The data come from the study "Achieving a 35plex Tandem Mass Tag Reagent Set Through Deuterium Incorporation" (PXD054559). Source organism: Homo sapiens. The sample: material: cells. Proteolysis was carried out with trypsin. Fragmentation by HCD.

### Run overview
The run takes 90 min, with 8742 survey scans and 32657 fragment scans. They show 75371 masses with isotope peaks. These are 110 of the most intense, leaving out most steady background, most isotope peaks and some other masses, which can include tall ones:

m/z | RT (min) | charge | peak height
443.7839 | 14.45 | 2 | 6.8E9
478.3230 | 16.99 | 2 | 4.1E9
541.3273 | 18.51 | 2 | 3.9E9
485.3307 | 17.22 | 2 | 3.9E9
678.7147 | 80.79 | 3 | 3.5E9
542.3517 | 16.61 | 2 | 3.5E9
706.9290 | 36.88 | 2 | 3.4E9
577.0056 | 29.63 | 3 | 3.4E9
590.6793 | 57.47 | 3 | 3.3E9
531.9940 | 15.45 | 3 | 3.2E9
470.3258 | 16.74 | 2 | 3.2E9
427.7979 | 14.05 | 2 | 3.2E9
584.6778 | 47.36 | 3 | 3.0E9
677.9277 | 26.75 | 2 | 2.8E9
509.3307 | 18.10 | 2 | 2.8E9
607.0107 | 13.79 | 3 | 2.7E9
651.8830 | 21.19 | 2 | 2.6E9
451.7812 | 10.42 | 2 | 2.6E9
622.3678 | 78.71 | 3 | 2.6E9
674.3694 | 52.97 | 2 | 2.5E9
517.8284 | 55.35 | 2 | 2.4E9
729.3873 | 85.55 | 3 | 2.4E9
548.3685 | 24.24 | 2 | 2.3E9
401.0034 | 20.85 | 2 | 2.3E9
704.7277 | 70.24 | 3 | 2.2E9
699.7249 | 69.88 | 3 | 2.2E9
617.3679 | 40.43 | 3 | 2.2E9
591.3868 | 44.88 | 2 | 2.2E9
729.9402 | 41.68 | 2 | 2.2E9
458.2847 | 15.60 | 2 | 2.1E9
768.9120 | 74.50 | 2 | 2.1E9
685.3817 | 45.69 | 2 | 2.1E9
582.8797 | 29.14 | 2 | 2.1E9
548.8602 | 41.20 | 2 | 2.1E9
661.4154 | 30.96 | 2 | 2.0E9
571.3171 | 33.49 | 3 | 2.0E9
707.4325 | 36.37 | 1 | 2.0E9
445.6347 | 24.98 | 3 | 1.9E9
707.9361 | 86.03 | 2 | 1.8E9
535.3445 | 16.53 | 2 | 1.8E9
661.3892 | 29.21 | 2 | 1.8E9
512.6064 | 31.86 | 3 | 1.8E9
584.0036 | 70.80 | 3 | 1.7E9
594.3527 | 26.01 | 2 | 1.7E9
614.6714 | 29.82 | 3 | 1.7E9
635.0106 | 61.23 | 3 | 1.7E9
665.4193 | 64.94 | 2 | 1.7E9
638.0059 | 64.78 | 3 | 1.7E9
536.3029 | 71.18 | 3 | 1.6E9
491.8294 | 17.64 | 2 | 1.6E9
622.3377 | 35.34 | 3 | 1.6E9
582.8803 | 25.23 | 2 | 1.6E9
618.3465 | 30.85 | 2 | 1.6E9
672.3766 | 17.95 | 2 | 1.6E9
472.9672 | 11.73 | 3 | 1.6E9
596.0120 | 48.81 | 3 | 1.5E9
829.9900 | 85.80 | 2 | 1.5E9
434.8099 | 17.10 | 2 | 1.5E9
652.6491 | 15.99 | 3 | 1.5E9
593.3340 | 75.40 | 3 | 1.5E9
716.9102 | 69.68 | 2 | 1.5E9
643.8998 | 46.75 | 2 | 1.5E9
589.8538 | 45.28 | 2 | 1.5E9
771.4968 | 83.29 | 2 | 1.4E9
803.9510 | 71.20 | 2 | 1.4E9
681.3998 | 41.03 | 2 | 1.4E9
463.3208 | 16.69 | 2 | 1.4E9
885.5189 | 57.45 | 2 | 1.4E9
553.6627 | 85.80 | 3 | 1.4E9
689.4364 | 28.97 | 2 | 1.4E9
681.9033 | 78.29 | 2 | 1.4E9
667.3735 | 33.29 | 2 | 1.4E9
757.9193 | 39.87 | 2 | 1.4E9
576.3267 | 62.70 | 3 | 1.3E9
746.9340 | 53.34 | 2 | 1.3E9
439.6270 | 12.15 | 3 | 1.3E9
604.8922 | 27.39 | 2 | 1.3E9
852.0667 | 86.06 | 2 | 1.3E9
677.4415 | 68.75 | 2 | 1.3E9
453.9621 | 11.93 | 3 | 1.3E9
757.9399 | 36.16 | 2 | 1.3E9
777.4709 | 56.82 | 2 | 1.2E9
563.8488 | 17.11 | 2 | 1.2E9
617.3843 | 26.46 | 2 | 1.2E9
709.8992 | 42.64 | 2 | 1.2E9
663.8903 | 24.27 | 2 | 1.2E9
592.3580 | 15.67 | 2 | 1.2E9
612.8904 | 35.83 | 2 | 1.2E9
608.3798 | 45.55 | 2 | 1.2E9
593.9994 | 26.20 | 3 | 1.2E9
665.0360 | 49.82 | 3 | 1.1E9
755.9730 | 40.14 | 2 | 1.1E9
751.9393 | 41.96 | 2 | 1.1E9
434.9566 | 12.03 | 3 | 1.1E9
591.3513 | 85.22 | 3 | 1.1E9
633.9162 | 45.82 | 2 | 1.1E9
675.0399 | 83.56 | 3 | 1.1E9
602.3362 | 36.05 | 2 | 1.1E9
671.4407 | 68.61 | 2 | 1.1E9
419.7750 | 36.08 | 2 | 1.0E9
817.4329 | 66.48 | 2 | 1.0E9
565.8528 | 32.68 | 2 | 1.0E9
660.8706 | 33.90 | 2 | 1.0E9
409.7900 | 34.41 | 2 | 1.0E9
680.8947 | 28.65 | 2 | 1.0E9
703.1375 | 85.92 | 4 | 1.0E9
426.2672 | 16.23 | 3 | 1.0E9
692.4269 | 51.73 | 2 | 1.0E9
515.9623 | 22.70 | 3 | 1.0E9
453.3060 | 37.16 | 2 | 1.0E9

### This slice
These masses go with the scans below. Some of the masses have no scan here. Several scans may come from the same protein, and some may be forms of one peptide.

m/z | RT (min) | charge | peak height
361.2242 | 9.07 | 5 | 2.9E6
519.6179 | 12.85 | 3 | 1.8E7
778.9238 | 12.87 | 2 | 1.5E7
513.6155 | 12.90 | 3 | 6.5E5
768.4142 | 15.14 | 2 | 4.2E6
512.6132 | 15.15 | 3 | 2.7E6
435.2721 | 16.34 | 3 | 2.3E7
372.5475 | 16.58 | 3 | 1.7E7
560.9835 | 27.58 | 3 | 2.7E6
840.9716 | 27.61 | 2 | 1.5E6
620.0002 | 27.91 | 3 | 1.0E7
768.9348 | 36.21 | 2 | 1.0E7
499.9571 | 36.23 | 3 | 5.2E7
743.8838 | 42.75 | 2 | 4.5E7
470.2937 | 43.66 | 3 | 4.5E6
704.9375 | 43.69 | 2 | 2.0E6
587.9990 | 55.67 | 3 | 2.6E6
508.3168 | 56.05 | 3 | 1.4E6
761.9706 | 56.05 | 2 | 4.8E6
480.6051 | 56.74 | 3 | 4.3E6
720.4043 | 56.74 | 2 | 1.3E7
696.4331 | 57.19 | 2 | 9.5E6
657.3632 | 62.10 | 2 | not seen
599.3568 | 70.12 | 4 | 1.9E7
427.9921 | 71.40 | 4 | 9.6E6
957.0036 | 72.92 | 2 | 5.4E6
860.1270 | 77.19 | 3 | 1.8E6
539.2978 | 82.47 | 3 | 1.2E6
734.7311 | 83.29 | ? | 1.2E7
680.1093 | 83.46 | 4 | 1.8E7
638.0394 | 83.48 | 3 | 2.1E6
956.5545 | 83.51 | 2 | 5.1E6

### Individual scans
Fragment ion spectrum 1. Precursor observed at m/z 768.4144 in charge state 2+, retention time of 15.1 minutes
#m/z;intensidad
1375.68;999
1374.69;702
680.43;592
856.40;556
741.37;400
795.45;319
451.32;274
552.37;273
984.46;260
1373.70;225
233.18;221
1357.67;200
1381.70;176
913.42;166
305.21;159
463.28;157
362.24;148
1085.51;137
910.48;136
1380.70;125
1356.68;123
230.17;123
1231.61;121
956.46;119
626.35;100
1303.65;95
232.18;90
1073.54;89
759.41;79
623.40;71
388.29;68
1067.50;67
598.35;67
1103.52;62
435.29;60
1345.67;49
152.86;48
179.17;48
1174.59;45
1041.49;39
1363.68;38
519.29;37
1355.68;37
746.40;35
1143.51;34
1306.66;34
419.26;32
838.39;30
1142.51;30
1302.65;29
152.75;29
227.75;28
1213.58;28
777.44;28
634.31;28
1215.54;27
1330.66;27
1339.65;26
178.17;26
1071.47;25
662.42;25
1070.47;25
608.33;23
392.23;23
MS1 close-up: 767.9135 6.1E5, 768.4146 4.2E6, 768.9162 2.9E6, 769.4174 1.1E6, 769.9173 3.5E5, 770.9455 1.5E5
Peak annotations:
  451.32 y1 +K(+304.21)
  552.37 y2 +T
  623.40 y3 +A
  680.43 y4 +G
  795.45 y5 +D
  910.48 y6 +D
  1073.54 y7 +Y
  1174.59 y8 +T
  362.24 b1 +(+304.21)-G
  463.28 b2 +T
  626.35 b3 +Y
  741.37 b4 +D
  856.40 b5 +D
  913.42 b6 +G
  984.46 b7 +A
  1085.51 b8 +T
  662.42 y4-18
  777.44 y5-18
  608.33 b3-18
  838.39 b5-18
  1067.50 b8-18
  435.29 a2
  598.35 a3
  956.46 a7
  759.41 precursor-18(2+)
  305.21 intact tag
Match: (+304.21)-GTYDDGATK(+304.21) (near certain)
From: Protein FAM3C (FAM3C, Q92520)

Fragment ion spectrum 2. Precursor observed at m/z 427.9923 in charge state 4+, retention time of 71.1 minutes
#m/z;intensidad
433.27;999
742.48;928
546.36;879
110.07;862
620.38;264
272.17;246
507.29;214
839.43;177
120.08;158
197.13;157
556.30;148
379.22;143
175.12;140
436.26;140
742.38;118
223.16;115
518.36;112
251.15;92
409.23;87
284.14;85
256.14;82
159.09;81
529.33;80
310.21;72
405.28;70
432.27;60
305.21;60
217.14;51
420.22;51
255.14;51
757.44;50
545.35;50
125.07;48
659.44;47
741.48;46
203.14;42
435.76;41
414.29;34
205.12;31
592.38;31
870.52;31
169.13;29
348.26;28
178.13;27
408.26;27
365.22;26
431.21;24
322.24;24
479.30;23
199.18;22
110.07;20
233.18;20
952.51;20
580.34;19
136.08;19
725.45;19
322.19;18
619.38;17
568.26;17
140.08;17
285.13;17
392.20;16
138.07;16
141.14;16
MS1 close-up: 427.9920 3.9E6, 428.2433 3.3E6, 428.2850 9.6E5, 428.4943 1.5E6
Peak annotations:
  175.12 y1 +R
  272.17 y2 +P
  409.23 y3 +H
  205.12 y3(2+)
  556.30 y4 +F
  742.38 y5 +W
  839.43 y6 +P
  420.22 y6(2+)
  952.51 y7 +L
  436.26 b1 +(+304.21)-M
  507.29 b2 +A
  620.38 b3 +L
  757.44 b4 +H
  379.22 b4(2+)
  870.52 b5 +L
  435.76 b5(2+)
  255.14 y2-17
  392.20 y3-17
  408.26 a1
  479.30 a2
  592.38 a3
  223.16 internal LH-28
  251.15 internal LH
  256.14 internal PW-28
  284.14 internal PW
  285.13 internal FH
  322.19 internal ALH
  431.21 internal PWF
  568.26 internal PWFH
  110.07 immonium H
  120.08 immonium F
  159.09 immonium W
  305.21 intact tag
Match: (+304.21)-MALHLPWFHPR (near certain)
From: CUB domain-containing protein 1 (CDCP1, Q9H5V8)

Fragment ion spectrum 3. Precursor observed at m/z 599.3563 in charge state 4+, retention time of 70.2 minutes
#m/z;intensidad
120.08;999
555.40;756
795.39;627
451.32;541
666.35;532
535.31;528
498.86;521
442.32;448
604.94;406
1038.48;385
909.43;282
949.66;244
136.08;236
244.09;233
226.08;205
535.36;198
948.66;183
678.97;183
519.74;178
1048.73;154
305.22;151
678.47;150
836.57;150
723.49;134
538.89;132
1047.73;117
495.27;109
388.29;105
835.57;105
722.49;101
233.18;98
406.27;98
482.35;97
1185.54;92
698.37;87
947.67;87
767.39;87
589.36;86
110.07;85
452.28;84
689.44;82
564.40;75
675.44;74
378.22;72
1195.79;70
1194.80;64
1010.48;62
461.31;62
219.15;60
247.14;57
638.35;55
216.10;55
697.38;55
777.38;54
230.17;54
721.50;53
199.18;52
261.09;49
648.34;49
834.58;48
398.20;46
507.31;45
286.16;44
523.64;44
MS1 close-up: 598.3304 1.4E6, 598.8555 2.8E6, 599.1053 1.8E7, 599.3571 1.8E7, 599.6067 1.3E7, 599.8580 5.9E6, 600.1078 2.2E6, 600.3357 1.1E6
Peak annotations:
  451.32 y1 +K(+304.21)
  442.32 y2(2+) +K(+304.21)
  498.86 y3(2+) +I
  555.40 y4(2+) +L
  604.94 y5(2+) +V
  678.47 y6(2+) +F
  406.27 b1 +(+304.21)-T
  535.31 b2 +E
  666.35 b3 +M
  795.39 b4 +E
  909.43 b5 +N
  1038.48 b6 +E
  1185.54 b7 +F
  648.34 b3-18
  777.38 b4-18
  507.31 a2
  638.35 a3
  767.39 a4
  1010.48 a6
  216.10 internal EN-28
  219.15 internal FV-28
  226.08 internal EN-18
  244.09 internal EN
  247.14 internal FV
  261.09 internal EM
  120.08 immonium F
  305.22 intact tag
  678.97 y6(2+) iso1
Match: (+304.21)-TEMENEFVLIK(+304.21)K(+304.21) picked at isotope +1 (near certain)
From: Keratin, type II cytoskeletal 8 (KRT8, P05787) (or a close relative)

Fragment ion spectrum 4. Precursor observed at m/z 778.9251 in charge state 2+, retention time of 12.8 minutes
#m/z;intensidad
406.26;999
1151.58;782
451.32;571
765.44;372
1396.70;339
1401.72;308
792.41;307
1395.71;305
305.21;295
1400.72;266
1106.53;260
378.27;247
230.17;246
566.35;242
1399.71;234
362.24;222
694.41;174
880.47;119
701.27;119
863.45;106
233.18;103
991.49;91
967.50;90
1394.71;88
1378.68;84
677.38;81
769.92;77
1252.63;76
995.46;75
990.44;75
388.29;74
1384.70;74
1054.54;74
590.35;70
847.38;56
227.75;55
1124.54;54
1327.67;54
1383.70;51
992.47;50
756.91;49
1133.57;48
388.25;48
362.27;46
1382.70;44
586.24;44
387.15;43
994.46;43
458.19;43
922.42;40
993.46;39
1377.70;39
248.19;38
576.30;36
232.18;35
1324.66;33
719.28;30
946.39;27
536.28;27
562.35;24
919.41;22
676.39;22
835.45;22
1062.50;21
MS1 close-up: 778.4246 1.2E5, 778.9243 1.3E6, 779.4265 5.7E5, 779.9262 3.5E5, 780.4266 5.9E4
Peak annotations:
  451.32 y1 +K(+304.21)
  566.35 y2 +D
  694.41 y3 +Q
  765.44 y4 +A
  880.47 y5 +D
  967.50 y6 +S
  1054.54 y7 +S
  1151.58 y8 +P
  576.30 y8(2+)
  406.26 b1 +(+304.21)-T
  590.35 b3 +PS
  677.38 b4 +S
  792.41 b5 +D
  863.45 b6 +A
  1106.53 b8 +QD
  676.39 y3-18
  1133.57 y8-18
  378.27 a1
  562.35 a3
  835.45 a6
  769.92 precursor-18(2+)
  387.15 internal PSSD
  458.19 internal PSSDA
  586.24 internal PSSDAQ
  305.21 intact tag
Match: (+304.21)-TPSSDAQDK(+304.21) (near certain)
From: Translin-associated protein X (TSNAX, Q99598)

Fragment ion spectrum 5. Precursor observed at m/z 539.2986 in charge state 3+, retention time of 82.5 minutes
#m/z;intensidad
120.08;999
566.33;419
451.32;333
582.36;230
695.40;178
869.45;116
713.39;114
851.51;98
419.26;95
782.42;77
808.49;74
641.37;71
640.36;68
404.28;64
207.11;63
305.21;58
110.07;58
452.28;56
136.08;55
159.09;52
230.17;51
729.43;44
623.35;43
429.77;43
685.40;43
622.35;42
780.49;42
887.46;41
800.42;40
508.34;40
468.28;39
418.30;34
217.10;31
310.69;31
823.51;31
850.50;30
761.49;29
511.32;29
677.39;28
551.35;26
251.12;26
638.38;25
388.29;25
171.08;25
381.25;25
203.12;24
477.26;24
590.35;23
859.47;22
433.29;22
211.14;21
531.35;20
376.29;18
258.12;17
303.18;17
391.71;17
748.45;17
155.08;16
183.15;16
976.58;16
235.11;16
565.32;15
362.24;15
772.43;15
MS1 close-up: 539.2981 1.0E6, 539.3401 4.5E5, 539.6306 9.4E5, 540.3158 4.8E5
Peak annotations:
  451.32 y1 +K(+304.21)
  582.36 y2 +M
  729.43 y3 +F
  362.24 b1 +(+304.21)-G
  419.26 b2 +G
  566.33 b3 +F
  713.39 b4 +F
  800.42 b5 +S
  887.46 b6 +S
  782.42 b5-18
  869.45 b6-18
  685.40 a4
  772.43 a5
  859.47 a6
  207.11 internal FS-28
  217.10 internal FS-18
  235.11 internal FS
  120.08 immonium F
  305.21 intact tag
Match: (+304.21)-GGFFSSFMK(+304.21) (near certain)
From: Tyrosine-protein kinase ABL2 (ABL2, P42684)

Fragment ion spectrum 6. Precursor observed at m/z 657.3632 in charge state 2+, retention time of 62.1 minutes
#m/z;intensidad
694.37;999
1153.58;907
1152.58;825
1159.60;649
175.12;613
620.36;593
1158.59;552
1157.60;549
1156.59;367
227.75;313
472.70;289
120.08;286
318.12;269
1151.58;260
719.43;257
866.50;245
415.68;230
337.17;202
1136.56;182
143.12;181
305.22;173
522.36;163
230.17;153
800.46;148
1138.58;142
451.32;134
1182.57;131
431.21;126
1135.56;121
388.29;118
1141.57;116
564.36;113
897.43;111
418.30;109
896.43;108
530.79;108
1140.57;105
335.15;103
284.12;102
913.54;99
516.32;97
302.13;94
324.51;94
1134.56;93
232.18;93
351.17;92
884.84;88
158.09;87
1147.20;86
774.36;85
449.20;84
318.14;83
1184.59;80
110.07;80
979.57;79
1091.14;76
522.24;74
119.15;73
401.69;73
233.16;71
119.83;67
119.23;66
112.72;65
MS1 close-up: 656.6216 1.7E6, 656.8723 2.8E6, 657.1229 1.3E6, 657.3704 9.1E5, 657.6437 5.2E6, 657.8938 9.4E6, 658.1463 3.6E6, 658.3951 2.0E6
Peak annotations:
  175.12 y1 +R
  335.15 y2 +C(+57.02)
  694.37 y5 +VFL
  896.43 y7 +SD
  418.30 b1 +(+304.21)-I
  620.36 b3 +SD
  719.43 b4 +V
  866.50 b5 +F
  158.09 y1-17
  318.12 y2-17
  431.21 y3-17
  284.12 internal SDV-18
  302.13 internal SDV
  449.20 internal SDVF
  120.08 immonium F
  305.22 intact tag
  897.43 y7 iso1
Match: (+304.21)-ISDVFLC(+57.02)R (near certain)
From: Phosphatidylinositol 4-phosphate 3-kinase C2 domain-containing subunit beta (PIK3C2B, O00750)

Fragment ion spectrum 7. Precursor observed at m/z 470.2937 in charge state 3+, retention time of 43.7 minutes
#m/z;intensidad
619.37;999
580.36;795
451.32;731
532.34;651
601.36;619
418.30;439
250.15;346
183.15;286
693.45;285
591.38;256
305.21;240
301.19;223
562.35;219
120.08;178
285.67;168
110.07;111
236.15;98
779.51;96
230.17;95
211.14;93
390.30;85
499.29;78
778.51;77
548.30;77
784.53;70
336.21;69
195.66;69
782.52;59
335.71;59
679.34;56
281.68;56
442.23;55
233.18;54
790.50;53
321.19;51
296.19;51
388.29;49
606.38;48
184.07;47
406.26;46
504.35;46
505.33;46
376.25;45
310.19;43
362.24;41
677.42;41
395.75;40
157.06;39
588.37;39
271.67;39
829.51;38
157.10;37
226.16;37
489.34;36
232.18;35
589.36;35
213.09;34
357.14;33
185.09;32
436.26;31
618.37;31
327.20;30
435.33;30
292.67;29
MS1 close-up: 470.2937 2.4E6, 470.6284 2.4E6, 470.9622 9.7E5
Peak annotations:
  451.32 y1 +K(+304.21)
  226.16 y1(2+)
  580.36 y2 +E
  693.45 y3 +L
  790.50 y4 +P
  395.75 y4(2+)
  418.30 b1 +(+304.21)-L
  532.34 b2 +N
  619.37 b3 +S
  829.51 b5 +PL
  562.35 y2-18
  281.68 y2-18(2+)
  601.36 b3-18
  390.30 a1
  504.35 a2
  591.38 a3
  157.10 internal SP-28
  183.15 internal PL-28
  185.09 internal SP
  211.14 internal PL
  305.21 intact tag
Match: (+304.21)-LNSPLEK(+304.21) (near certain)
From: Fanconi anemia group J protein (BRIP1, Q9BX63)

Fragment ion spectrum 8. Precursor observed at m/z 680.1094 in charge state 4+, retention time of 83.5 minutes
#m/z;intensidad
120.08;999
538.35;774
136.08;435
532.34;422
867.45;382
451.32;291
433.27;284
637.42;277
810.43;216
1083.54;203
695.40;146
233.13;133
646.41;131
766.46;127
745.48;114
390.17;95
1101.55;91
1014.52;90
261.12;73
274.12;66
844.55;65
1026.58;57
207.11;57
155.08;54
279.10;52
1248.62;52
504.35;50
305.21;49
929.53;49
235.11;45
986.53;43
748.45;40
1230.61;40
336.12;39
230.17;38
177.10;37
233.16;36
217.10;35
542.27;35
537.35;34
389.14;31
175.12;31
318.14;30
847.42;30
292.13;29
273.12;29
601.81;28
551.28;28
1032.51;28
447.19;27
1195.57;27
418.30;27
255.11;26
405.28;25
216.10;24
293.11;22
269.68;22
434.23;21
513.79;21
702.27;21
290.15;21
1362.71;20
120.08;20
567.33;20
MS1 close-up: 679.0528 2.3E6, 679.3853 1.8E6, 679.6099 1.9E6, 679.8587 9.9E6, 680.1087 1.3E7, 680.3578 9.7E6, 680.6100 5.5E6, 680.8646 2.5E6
Peak annotations:
  451.32 y1 +K(+304.21)
  538.35 y2 +S
  269.68 y2(2+)
  637.42 y3 +V
  766.46 y4 +E
  929.53 y5 +Y
  1026.58 y6 +P
  513.79 y6(2+)
  433.27 b1 +(+304.21)-Q
  532.34 b2 +V
  695.40 b3 +Y
  810.43 b4 +D
  867.45 b5 +G
  1014.52 b6 +F
  1101.55 b7 +S
  1248.62 b8 +F
  748.45 y4-18
  1083.54 b7-18
  1230.61 b8-18
  405.28 a1
  504.35 a2
  986.53 a6
  155.08 internal GP
  207.11 internal FS-28
  216.10 internal NT
  217.10 internal FS-18
  233.13 internal PY-28
  235.11 internal FS
  255.11 internal GNT-18
  261.12 internal PY
  273.12 internal GNT
  274.12 internal GFS-18
  279.10 internal YD
  292.13 internal GFS
  293.11 internal YE
  318.14 internal GPY
  336.12 internal YDG
  390.17 internal PYE
  447.19 internal GPYE
  120.08 immonium F
  136.08 immonium Y
  305.21 intact tag
Match: (+304.21)-QVYDGFSFIGNTGPYEVSK(+304.21) picked at isotope +1 (near certain)
From: Translin-associated protein X (TSNAX, Q99598)

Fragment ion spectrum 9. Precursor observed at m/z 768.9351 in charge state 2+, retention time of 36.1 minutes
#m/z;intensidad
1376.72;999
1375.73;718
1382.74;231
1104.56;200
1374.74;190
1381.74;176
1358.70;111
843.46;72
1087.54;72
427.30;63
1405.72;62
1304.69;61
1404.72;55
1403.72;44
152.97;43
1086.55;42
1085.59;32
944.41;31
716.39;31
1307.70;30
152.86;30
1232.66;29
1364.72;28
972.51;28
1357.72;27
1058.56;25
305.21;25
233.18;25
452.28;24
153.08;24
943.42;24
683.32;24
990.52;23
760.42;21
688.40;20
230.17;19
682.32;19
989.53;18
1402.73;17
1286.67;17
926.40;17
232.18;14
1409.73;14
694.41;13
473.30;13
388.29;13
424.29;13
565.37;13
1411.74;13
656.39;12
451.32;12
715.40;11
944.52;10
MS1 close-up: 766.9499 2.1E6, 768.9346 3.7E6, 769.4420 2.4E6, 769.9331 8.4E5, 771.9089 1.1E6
Peak annotations: no ion series assigned
Match: none found

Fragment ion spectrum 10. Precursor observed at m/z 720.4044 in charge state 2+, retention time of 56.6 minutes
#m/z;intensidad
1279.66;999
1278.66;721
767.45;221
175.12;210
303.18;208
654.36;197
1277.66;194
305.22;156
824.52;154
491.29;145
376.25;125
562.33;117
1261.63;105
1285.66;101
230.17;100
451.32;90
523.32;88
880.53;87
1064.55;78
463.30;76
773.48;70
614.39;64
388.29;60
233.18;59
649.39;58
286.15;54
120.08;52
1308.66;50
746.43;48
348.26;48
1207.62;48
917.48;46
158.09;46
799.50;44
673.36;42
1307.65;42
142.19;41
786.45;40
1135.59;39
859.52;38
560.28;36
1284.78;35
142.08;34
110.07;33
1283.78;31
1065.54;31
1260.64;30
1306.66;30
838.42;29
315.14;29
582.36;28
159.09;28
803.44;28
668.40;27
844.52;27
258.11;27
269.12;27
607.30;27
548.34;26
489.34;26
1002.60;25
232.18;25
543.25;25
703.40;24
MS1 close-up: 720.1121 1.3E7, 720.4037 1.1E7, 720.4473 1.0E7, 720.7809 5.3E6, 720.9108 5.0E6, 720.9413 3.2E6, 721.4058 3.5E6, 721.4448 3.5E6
Peak annotations:
  175.12 y1 +R
  303.18 y2 +Q
  560.28 y4 +QE
  673.36 y5 +I
  786.45 y6 +I
  917.48 y7 +M
  1064.55 y8 +F
  376.25 b1 +(+304.21)-A
  523.32 b2 +F
  654.36 b3 +M
  767.45 b4 +I
  880.53 b5 +I
  158.09 y1-17
  286.15 y2-17
  543.25 y4-17
  348.26 a1
  120.08 immonium F
  305.22 intact tag
Match: (+304.21)-AFMIIQEQR (near certain)
From: CUB domain-containing protein 1 (CDCP1, Q9H5V8)

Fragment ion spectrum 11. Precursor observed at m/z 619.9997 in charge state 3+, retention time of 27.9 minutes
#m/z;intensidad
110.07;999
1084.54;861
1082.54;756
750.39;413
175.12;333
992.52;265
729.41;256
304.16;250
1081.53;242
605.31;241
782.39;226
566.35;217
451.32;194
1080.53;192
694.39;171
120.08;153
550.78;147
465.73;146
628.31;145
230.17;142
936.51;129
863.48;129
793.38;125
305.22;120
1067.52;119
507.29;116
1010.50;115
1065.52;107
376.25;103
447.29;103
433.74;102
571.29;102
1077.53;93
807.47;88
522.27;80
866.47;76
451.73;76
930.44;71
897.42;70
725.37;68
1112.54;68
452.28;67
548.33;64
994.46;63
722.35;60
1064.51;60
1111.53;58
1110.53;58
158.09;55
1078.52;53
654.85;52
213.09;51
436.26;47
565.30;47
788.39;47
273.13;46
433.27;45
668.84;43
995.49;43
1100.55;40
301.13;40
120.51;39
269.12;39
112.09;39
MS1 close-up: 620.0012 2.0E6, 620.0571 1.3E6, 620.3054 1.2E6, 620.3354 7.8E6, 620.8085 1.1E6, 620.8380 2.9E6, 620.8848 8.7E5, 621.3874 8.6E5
Peak annotations:
  451.32 y1 +K(+304.21)
  566.35 y2 +D
  729.41 y3 +Y
  866.47 y4 +H
  433.74 y4(2+)
  376.25 b1 +(+304.21)-A
  447.29 b2 +A
  548.33 b3 +T
  750.39 b5 +SD
  863.48 b6 +L
  992.52 b7 +E
  565.30 b8(2+) +H
  110.07 immonium H
  305.22 intact tag
Match: (+304.21)-AATSDLEHYDK(+304.21) (near certain)
From: Nucleobindin-2 (NUCB2, P80303)

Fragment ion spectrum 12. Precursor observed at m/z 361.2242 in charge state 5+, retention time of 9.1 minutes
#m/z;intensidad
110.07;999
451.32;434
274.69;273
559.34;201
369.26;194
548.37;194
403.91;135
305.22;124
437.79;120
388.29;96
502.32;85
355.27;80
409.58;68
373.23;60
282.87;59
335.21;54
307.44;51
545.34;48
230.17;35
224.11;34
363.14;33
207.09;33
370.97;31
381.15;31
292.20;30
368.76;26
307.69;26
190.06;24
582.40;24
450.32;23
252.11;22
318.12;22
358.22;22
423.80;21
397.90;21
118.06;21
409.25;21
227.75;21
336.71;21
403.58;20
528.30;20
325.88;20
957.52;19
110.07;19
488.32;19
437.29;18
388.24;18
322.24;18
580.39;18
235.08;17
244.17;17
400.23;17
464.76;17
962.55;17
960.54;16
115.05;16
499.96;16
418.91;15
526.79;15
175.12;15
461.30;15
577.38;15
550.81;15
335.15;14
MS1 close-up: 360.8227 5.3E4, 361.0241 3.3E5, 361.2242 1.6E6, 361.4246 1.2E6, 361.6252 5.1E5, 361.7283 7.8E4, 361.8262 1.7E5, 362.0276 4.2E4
Peak annotations:
  451.32 y1 +K(+304.21)
  548.37 y2 +P
  274.69 y2(2+)
  464.76 y5(2+) +ENH
  369.26 b1(2+) +(+304.21)-K(+304.21)
  437.79 b2(2+) +H
  292.20 b2(3+)
  502.32 b3(2+) +E
  335.21 b3(3+)
  559.34 b4(2+) +N
  373.23 b4(3+)
  418.91 b5(3+) +H
  224.11 internal NH-28
  252.11 internal NH
  363.14 internal HEN-18
  381.15 internal HEN
  110.07 immonium H
  305.22 intact tag
Match: (+304.21)-K(+304.21)HENHPK(+304.21) (very likely)
From: Nucleobindin-2 (NUCB2, P80303)

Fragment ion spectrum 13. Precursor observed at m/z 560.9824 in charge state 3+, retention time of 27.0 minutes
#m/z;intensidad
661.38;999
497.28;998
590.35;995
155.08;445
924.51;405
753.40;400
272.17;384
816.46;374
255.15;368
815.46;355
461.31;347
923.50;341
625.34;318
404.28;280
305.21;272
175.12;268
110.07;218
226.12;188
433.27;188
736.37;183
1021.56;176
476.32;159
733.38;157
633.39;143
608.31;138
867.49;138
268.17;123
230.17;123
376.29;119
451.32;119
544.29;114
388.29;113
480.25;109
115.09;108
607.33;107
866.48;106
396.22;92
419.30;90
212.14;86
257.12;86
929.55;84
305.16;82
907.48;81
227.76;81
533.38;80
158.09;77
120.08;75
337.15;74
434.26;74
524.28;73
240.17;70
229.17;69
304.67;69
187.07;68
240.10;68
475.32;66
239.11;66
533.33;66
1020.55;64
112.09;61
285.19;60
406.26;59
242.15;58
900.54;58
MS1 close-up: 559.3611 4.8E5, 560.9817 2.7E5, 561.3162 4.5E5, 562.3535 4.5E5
Peak annotations:
  175.12 y1 +R
  272.17 y2 +P
  497.28 y4 +PQ
  625.34 y5 +Q
  753.40 y6 +Q
  866.48 y7 +L
  923.50 y8 +G
  1020.55 y9 +P
  404.28 b1 +(+304.21)-V
  461.31 b2 +G
  590.35 b3 +E
  661.38 b4 +A
  815.46 b6 +PG
  158.09 y1-17
  255.15 y2-17
  480.25 y4-17
  608.31 y5-17
  736.37 y6-17
  376.29 a1
  633.39 a4
  155.08 internal PG
  187.07 internal GE
  226.12 internal QP
  242.15 internal LQ
  257.12 internal QQ
  268.17 internal PGL
  396.22 internal PGLQ
  524.28 internal PGLQQ
  112.09 immonium R-17
  305.21 intact tag
  816.46 b6 iso1
Match: (+304.21)-VGEAPGLQQPQPR (near certain)
From: Tyrosine-protein kinase ABL2 (ABL2, P42684)

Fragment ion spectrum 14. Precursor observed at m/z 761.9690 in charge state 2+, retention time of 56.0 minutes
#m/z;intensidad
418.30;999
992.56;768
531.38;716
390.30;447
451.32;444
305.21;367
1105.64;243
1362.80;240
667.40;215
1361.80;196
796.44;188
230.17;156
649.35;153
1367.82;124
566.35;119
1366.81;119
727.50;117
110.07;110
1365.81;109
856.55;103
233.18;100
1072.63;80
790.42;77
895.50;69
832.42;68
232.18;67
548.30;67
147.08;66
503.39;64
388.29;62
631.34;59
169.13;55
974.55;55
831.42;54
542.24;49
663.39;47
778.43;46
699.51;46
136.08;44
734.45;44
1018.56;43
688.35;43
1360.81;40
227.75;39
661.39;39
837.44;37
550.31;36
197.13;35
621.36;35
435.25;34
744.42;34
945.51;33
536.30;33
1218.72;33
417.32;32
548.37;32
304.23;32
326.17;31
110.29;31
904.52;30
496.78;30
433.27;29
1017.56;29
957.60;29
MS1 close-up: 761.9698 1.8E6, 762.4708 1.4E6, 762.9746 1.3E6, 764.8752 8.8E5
Peak annotations:
  451.32 y1 +K(+304.21)
  566.35 y2 +D
  667.40 y3 +T
  796.44 y4 +E
  895.50 y5 +V
  992.56 y6 +P
  496.78 y6(2+)
  1105.64 y7 +L
  418.30 b1 +(+304.21)-I
  531.38 b2 +L
  727.50 b4 +PV
  856.55 b5 +E
  957.60 b6 +T
  1072.63 b7 +D
  778.43 y4-18
  974.55 y6-18
  390.30 a1
  503.39 a2
  699.51 a4
  169.13 internal PV-28
  197.13 internal PV
  326.17 internal PVE
  542.24 internal PVETD
  305.21 intact tag
Match: (+304.21)-ILPVETDK(+304.21) (near certain)
From: Chromodomain-helicase-DNA-binding protein 2 (CHD2, O14647)

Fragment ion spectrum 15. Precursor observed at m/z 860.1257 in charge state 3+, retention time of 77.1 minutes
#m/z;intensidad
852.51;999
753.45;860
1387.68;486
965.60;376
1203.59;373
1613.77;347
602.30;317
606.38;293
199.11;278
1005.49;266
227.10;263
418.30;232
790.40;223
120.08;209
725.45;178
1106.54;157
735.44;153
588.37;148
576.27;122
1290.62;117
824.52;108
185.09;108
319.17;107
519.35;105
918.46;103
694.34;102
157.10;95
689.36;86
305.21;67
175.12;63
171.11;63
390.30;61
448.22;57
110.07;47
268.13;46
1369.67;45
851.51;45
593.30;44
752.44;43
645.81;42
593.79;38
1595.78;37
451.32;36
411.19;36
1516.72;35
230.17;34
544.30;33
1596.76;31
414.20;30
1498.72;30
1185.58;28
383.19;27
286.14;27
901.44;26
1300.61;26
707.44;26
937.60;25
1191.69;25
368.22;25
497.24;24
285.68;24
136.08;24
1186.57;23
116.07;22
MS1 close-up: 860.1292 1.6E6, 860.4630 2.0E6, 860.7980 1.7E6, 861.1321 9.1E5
Peak annotations:
  175.12 y1 +R
  319.17 y3 +GS
  448.22 y4 +E
  576.27 y5 +Q
  689.36 y6 +I
  790.40 y7 +T
  918.46 y8 +Q
  1005.49 y9 +S
  1106.54 y10 +T
  1203.59 y11 +P
  602.30 y11(2+)
  1290.62 y12 +S
  645.81 y12(2+)
  1387.68 y13 +P
  694.34 y13(2+)
  1516.72 y14 +E
  1613.77 y15 +P
  418.30 b1 +(+304.21)-I
  519.35 b2 +T
  606.38 b3 +S
  753.45 b4 +F
  852.51 b5 +V
  965.60 b6 +I
  1191.69 b8 +PE
  901.44 y8-17
  1185.58 y11-18
  1186.57 y11-17
  593.30 y11-18(2+)
  593.79 y11-17(2+)
  1369.67 y13-18
  1498.72 y14-18
  588.37 b3-18
  735.44 b4-18
  390.30 a1
  725.45 a4
  824.52 a5
  937.60 a6
  157.10 internal PS-28
  171.11 internal PT-28
  185.09 internal PS
  199.11 internal PT
  227.10 internal PE
  268.13 internal SPT-18
  286.14 internal SPT
  383.19 internal PSPT
  411.19 internal PEPS
  414.20 internal PTSQ
  120.08 immonium F
  305.21 intact tag
Match: (+304.21)-ITSFVIPEPSPTSQTIQEGSR (near certain)
From: Eukaryotic translation initiation factor 2D (EIF2D, P41214)

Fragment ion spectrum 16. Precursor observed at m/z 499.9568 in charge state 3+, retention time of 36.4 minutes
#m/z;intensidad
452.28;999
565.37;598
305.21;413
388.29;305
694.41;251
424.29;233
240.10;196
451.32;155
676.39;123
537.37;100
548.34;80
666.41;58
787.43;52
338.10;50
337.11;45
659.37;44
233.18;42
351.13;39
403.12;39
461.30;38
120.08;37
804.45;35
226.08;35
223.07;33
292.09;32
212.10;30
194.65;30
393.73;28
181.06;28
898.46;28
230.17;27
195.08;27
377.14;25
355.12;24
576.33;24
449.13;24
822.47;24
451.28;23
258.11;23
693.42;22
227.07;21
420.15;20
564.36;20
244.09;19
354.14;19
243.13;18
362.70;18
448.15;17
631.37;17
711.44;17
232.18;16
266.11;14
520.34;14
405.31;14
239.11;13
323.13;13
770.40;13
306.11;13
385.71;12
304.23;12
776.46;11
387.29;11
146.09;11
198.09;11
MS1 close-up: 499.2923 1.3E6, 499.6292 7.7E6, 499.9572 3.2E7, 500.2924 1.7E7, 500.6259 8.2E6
Peak annotations:
  451.32 y1 +K(+304.21)
  548.34 y2 +N(-17.03)
  676.39 y3 +Q
  804.45 y4 +Q
  452.28 b1 +(+304.21)-F
  565.37 b2 +L
  694.41 b3 +E
  822.47 b4 +Q
  659.37 y3-17
  787.43 y4-17
  424.29 a1
  537.37 a2
  666.41 a3
  198.09 internal QN(-17.03)-28
  226.08 internal QN(-17.03)
  240.10 internal EQ-18
  243.13 internal LE
  258.11 internal EQ
  354.14 internal QQN(-17.03)
  120.08 immonium F
  305.21 intact tag
Match: (+304.21)-FLEQQN(-17.03)K(+304.21) (likely)
From: Keratin, type II cytoskeletal 8 (KRT8, P05787) (or a close relative), if the peptide is right

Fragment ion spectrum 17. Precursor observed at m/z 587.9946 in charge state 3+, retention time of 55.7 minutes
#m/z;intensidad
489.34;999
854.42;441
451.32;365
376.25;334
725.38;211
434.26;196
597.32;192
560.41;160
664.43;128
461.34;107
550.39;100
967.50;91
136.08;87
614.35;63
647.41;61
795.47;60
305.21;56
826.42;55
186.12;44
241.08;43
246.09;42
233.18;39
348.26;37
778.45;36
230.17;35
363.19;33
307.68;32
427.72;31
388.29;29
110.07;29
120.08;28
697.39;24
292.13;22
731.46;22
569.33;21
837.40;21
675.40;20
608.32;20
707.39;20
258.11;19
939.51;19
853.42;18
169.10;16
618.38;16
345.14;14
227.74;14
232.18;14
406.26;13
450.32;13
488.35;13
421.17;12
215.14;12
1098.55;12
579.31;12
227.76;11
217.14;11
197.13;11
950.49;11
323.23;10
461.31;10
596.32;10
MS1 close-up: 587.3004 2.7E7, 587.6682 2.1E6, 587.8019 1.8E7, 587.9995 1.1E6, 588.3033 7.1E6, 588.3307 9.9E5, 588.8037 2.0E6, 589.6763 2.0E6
Peak annotations:
  451.32 y1 +K(+304.21)
  550.39 y2 +V
  664.43 y3 +N
  795.47 y4 +M
  434.26 b1 +(+304.21)-E
  597.32 b2 +Y
  725.38 b3 +Q
  854.42 b4 +E
  967.50 b5 +L
  1098.55 b6 +M
  647.41 y3-17
  778.45 y4-17
  579.31 b2-18
  837.40 b4-17
  406.26 a1
  569.33 a2
  697.39 a3
  826.42 a4
  939.51 a5
  246.09 internal MN
  258.11 internal QE
  292.13 internal YQ
  421.17 internal YQE
  136.08 immonium Y
  305.21 intact tag
Match: (+304.21)-EYQELMNVK(+304.21) (near certain)
From: Keratin, type II cytoskeletal 8 (KRT8, P05787) (or a close relative)

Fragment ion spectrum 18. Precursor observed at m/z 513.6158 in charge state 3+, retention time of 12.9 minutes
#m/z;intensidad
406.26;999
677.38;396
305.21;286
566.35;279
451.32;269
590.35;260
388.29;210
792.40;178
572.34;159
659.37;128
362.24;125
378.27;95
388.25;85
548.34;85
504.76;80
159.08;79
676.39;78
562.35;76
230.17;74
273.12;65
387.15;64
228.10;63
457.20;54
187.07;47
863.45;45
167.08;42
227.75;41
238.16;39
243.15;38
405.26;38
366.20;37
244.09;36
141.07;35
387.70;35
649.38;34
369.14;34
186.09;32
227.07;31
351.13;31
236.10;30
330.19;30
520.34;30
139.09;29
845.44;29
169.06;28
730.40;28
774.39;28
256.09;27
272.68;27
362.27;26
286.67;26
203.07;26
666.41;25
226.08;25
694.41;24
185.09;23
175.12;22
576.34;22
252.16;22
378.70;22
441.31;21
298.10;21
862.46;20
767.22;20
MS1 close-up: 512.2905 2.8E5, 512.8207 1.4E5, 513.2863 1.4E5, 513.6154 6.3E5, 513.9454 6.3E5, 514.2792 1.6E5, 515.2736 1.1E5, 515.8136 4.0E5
Peak annotations: no ion series assigned
Match: no peptide assigned

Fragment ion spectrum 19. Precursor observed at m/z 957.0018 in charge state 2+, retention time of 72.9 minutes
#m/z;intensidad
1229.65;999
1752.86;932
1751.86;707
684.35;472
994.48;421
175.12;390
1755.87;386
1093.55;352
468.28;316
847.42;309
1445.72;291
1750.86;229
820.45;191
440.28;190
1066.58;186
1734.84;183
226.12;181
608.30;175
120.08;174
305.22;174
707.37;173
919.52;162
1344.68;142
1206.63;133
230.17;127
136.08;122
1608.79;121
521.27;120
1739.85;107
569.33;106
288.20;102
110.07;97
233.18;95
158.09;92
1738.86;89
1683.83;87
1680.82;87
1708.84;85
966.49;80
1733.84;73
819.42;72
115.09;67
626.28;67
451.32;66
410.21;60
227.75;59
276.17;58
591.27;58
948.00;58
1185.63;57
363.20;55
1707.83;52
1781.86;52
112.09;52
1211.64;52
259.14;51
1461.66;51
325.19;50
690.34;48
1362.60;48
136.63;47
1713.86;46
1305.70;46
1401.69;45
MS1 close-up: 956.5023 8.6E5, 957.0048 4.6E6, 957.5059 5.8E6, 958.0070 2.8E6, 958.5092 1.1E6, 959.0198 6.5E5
Peak annotations:
  175.12 y1 +R
  276.17 y2 +T
  363.20 y3 +S
  521.27 y5 +GT
  608.30 y6 +S
  707.37 y7 +V
  820.45 y8 +I
  919.52 y9 +V
  1066.58 y10 +F
  1229.65 y11 +Y
  1344.68 y12 +D
  1445.72 y13 +T
  468.28 b1 +(+304.21)-Y
  569.33 b2 +T
  684.35 b3 +D
  847.42 b4 +Y
  994.48 b5 +F
  1093.55 b6 +V
  1206.63 b7 +I
  1305.70 b8 +V
  158.09 y1-17
  259.14 y2-17
  591.27 y6-17
  690.34 y7-17
  1211.64 y11-18
  440.28 a1
  819.42 a4
  966.49 a5
  948.00 precursor-18(2+)
  410.21 internal YFV
  112.09 immonium R-17
  120.08 immonium F
  136.08 immonium Y
  305.22 intact tag
Match: (+304.21)-YTDYFVIVSGTSTR (near certain)
From: Mitochondrial assembly of ribosomal large subunit protein 1 (MALSU1, Q96EH3)

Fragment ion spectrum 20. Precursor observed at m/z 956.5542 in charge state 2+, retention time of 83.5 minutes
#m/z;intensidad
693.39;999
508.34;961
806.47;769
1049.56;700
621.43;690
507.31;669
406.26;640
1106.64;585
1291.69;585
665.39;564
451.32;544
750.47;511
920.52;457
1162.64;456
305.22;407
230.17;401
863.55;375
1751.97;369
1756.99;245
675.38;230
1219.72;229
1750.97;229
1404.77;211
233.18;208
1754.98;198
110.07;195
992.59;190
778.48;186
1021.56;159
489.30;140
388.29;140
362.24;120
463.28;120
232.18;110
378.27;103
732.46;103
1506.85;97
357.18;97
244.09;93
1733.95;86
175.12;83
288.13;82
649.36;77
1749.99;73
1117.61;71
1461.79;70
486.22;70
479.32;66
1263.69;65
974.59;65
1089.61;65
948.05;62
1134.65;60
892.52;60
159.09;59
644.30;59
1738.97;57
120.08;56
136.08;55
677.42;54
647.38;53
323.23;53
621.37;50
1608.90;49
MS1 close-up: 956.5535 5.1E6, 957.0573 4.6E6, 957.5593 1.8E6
Peak annotations:
  451.32 y1 +K(+304.21)
  508.34 y2 +G
  621.43 y3 +L
  750.47 y4 +E
  863.55 y5 +L
  992.59 y6 +E
  1106.64 y7 +N
  1219.72 y8 +I
  1506.85 y10 +TW
  406.26 b1 +(+304.21)-T
  507.31 b2 +T
  693.39 b3 +W
  806.47 b4 +I
  920.52 b5 +N
  1049.56 b6 +E
  1162.64 b7 +L
  1291.69 b8 +E
  1404.77 b9 +L
  1461.79 b10 +G
  732.46 y4-18
  974.59 y6-18
  1089.61 y7-17
  489.30 b2-18
  675.38 b3-18
  378.27 a1
  479.32 a2
  665.39 a3
  778.48 a4
  892.52 a5
  1021.56 a6
  1134.65 a7
  1263.69 a8
  948.05 precursor-17(2+)
  244.09 internal NE
  288.13 internal TW
  357.18 internal INE
  486.22 internal NELE
  159.09 immonium W
  305.22 intact tag
Match: (+304.21)-TTWINELELGK(+304.21) (near certain)
From: Fanconi anemia group J protein (BRIP1, Q9BX63)

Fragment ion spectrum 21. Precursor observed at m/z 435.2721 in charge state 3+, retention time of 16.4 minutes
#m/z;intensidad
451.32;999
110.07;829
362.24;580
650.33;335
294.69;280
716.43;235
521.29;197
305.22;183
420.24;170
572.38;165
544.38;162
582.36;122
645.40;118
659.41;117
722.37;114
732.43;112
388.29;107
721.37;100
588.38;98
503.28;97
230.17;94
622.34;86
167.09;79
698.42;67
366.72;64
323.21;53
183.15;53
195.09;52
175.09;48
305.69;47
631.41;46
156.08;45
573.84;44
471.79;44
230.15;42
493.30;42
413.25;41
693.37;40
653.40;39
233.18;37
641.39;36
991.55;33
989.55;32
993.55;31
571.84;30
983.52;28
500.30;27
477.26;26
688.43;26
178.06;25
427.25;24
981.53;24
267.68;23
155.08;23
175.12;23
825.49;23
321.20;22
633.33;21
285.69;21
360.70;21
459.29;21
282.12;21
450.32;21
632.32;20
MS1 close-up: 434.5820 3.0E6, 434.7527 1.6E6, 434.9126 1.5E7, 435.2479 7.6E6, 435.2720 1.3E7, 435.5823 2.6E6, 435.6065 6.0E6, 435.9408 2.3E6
Peak annotations:
  451.32 y1 +K(+304.21)
  588.38 y2 +H
  294.69 y2(2+)
  645.40 y3 +G
  323.21 y3(2+)
  732.43 y4 +S
  366.72 y4(2+)
  471.79 y6(2+) +PL
  362.24 b1 +(+304.21)-G
  459.29 b2 +P
  572.38 b3 +L
  659.41 b4 +S
  716.43 b5 +G
  427.25 b6(2+) +H
  641.39 b4-18
  698.42 b5-18
  544.38 a3
  631.41 a4
  688.43 a5
  167.09 internal GH-28
  195.09 internal GH
  282.12 internal SGH
  110.07 immonium H
  305.22 intact tag
Match: (+304.21)-GPLSGHK(+304.21) (near certain)
From: Elongation factor G, mitochondrial (GFM1, Q96RP9)

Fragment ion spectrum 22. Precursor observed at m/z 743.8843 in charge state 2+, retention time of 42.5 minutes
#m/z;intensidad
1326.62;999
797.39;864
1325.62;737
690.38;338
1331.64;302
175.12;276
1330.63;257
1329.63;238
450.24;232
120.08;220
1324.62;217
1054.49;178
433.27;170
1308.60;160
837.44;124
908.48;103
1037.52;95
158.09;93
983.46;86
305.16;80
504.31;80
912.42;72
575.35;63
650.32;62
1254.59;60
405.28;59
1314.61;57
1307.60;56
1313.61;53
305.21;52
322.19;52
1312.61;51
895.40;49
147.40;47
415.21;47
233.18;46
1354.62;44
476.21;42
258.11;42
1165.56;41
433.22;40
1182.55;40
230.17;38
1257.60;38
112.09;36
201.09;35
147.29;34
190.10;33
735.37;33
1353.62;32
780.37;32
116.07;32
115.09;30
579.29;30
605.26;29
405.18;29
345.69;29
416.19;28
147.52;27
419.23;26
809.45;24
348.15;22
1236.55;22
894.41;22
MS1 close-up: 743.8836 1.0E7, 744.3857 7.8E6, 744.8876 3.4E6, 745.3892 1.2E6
Peak annotations:
  175.12 y1 +R
  322.19 y2 +F
  450.24 y3 +Q
  579.29 y4 +E
  650.32 y5 +A
  797.39 y6 +F
  912.42 y7 +D
  983.46 y8 +A
  1054.49 y9 +A
  433.27 b1 +(+304.21)-Q
  504.31 b2 +A
  575.35 b3 +A
  690.38 b4 +D
  837.44 b5 +F
  908.48 b6 +A
  1037.52 b7 +E
  1165.56 b8 +Q
  158.09 y1-17
  305.16 y2-17
  433.22 y3-17
  780.37 y6-17
  894.41 y7-18
  895.40 y7-17
  405.28 a1
  809.45 a5
  735.37 precursor-17(2+)
  201.09 internal AE
  258.11 internal EQ
  348.15 internal FAE
  405.18 internal EQF
  476.21 internal FAEQ
  112.09 immonium R-17
  120.08 immonium F
  305.21 intact tag
Match: (+304.21)-QAADFAEQFR (near certain)
From: CDKN2AIP N-terminal-like protein (CDKN2AIPNL, Q96HQ2)

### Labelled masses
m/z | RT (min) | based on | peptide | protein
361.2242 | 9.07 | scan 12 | (+304.21)-K(+304.21)HENHPK(+304.21) | NUCB2
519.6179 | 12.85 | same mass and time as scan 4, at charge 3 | (+304.21)-TPSSDAQDK(+304.21) | TSNAX
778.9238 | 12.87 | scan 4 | (+304.21)-TPSSDAQDK(+304.21) | TSNAX
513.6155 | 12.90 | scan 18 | unlabelled | -
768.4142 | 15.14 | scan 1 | (+304.21)-GTYDDGATK(+304.21) | FAM3C
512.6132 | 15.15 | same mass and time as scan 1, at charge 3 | (+304.21)-GTYDDGATK(+304.21) | FAM3C
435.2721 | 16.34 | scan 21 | (+304.21)-GPLSGHK(+304.21) | GFM1
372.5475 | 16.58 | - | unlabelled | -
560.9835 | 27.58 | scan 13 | (+304.21)-VGEAPGLQQPQPR | ABL2
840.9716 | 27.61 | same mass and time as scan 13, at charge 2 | (+304.21)-VGEAPGLQQPQPR | ABL2
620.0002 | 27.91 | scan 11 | (+304.21)-AATSDLEHYDK(+304.21) | NUCB2
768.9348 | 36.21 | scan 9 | unlabelled | -
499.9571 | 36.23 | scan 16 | (+304.21)-FLEQQN(-17.03)K(+304.21) (uncertain) | KRT8 (or a close relative), if the peptide is right
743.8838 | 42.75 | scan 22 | (+304.21)-QAADFAEQFR | CDKN2AIPNL
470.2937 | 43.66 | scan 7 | (+304.21)-LNSPLEK(+304.21) | BRIP1
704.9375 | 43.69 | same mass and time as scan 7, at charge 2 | (+304.21)-LNSPLEK(+304.21) | BRIP1
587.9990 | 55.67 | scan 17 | (+304.21)-EYQELMNVK(+304.21) | KRT8 (or a close relative)
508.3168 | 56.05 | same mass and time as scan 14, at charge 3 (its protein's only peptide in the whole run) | (+304.21)-ILPVETDK(+304.21) | CHD2 (rests on one peptide)
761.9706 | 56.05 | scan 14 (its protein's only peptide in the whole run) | (+304.21)-ILPVETDK(+304.21) | CHD2 (rests on one peptide)
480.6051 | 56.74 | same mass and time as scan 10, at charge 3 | (+304.21)-AFMIIQEQR | CDCP1
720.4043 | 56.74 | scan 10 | (+304.21)-AFMIIQEQR | CDCP1
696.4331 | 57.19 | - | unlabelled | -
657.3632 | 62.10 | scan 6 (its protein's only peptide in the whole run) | (+304.21)-ISDVFLC(+57.02)R | PIK3C2B (rests on one peptide)
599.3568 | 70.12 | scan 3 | (+304.21)-TEMENEFVLIK(+304.21)K(+304.21) picked at isotope +1 | KRT8 (or a close relative)
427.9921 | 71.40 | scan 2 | (+304.21)-MALHLPWFHPR | CDCP1
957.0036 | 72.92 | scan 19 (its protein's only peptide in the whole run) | (+304.21)-YTDYFVIVSGTSTR | MALSU1 (rests on one peptide)
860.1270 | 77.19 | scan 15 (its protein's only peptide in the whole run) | (+304.21)-ITSFVIPEPSPTSQTIQEGSR | EIF2D (rests on one peptide)
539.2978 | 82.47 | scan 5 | (+304.21)-GGFFSSFMK(+304.21) | ABL2
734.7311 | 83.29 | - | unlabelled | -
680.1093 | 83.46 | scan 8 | (+304.21)-QVYDGFSFIGNTGPYEVSK(+304.21) picked at isotope +1 | TSNAX
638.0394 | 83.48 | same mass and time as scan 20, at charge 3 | (+304.21)-TTWINELELGK(+304.21) | BRIP1
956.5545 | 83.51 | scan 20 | (+304.21)-TTWINELELGK(+304.21) | BRIP1

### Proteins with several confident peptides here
- Scans 2 and 10: 2 peptides of CUB domain-containing protein 1 (CDCP1, Q9H5V8). These scans cover residues 194-204 and 604-612 of its 836 residues.
- Scans 3 and 17: 2 peptides of Keratin, type II cytoskeletal 8 (KRT8, P05787). These scans cover residues 187-198 and 373-381 of its 483 residues. 1 of the peptides could also come from a close relative. Scan 16 may belong here too.
- Scans 4 and 8: 2 peptides of Translin-associated protein X (TSNAX, Q99598). These scans cover residues 165-173 and 223-241 of its 290 residues.
- Scans 5 and 13: 2 peptides of Tyrosine-protein kinase ABL2 (ABL2, P42684). These scans cover residues 8-20 and 650-658 of its 1182 residues.
- Scans 7 and 20: 2 peptides of Fanconi anemia group J protein (BRIP1, Q9BX63). These scans cover residues 195-201 and 1215-1225 of its 1249 residues.
- Scans 11 and 12: 2 peptides of Nucleobindin-2 (NUCB2, P80303). These scans cover residues 161-171 and 213-219 of its 420 residues.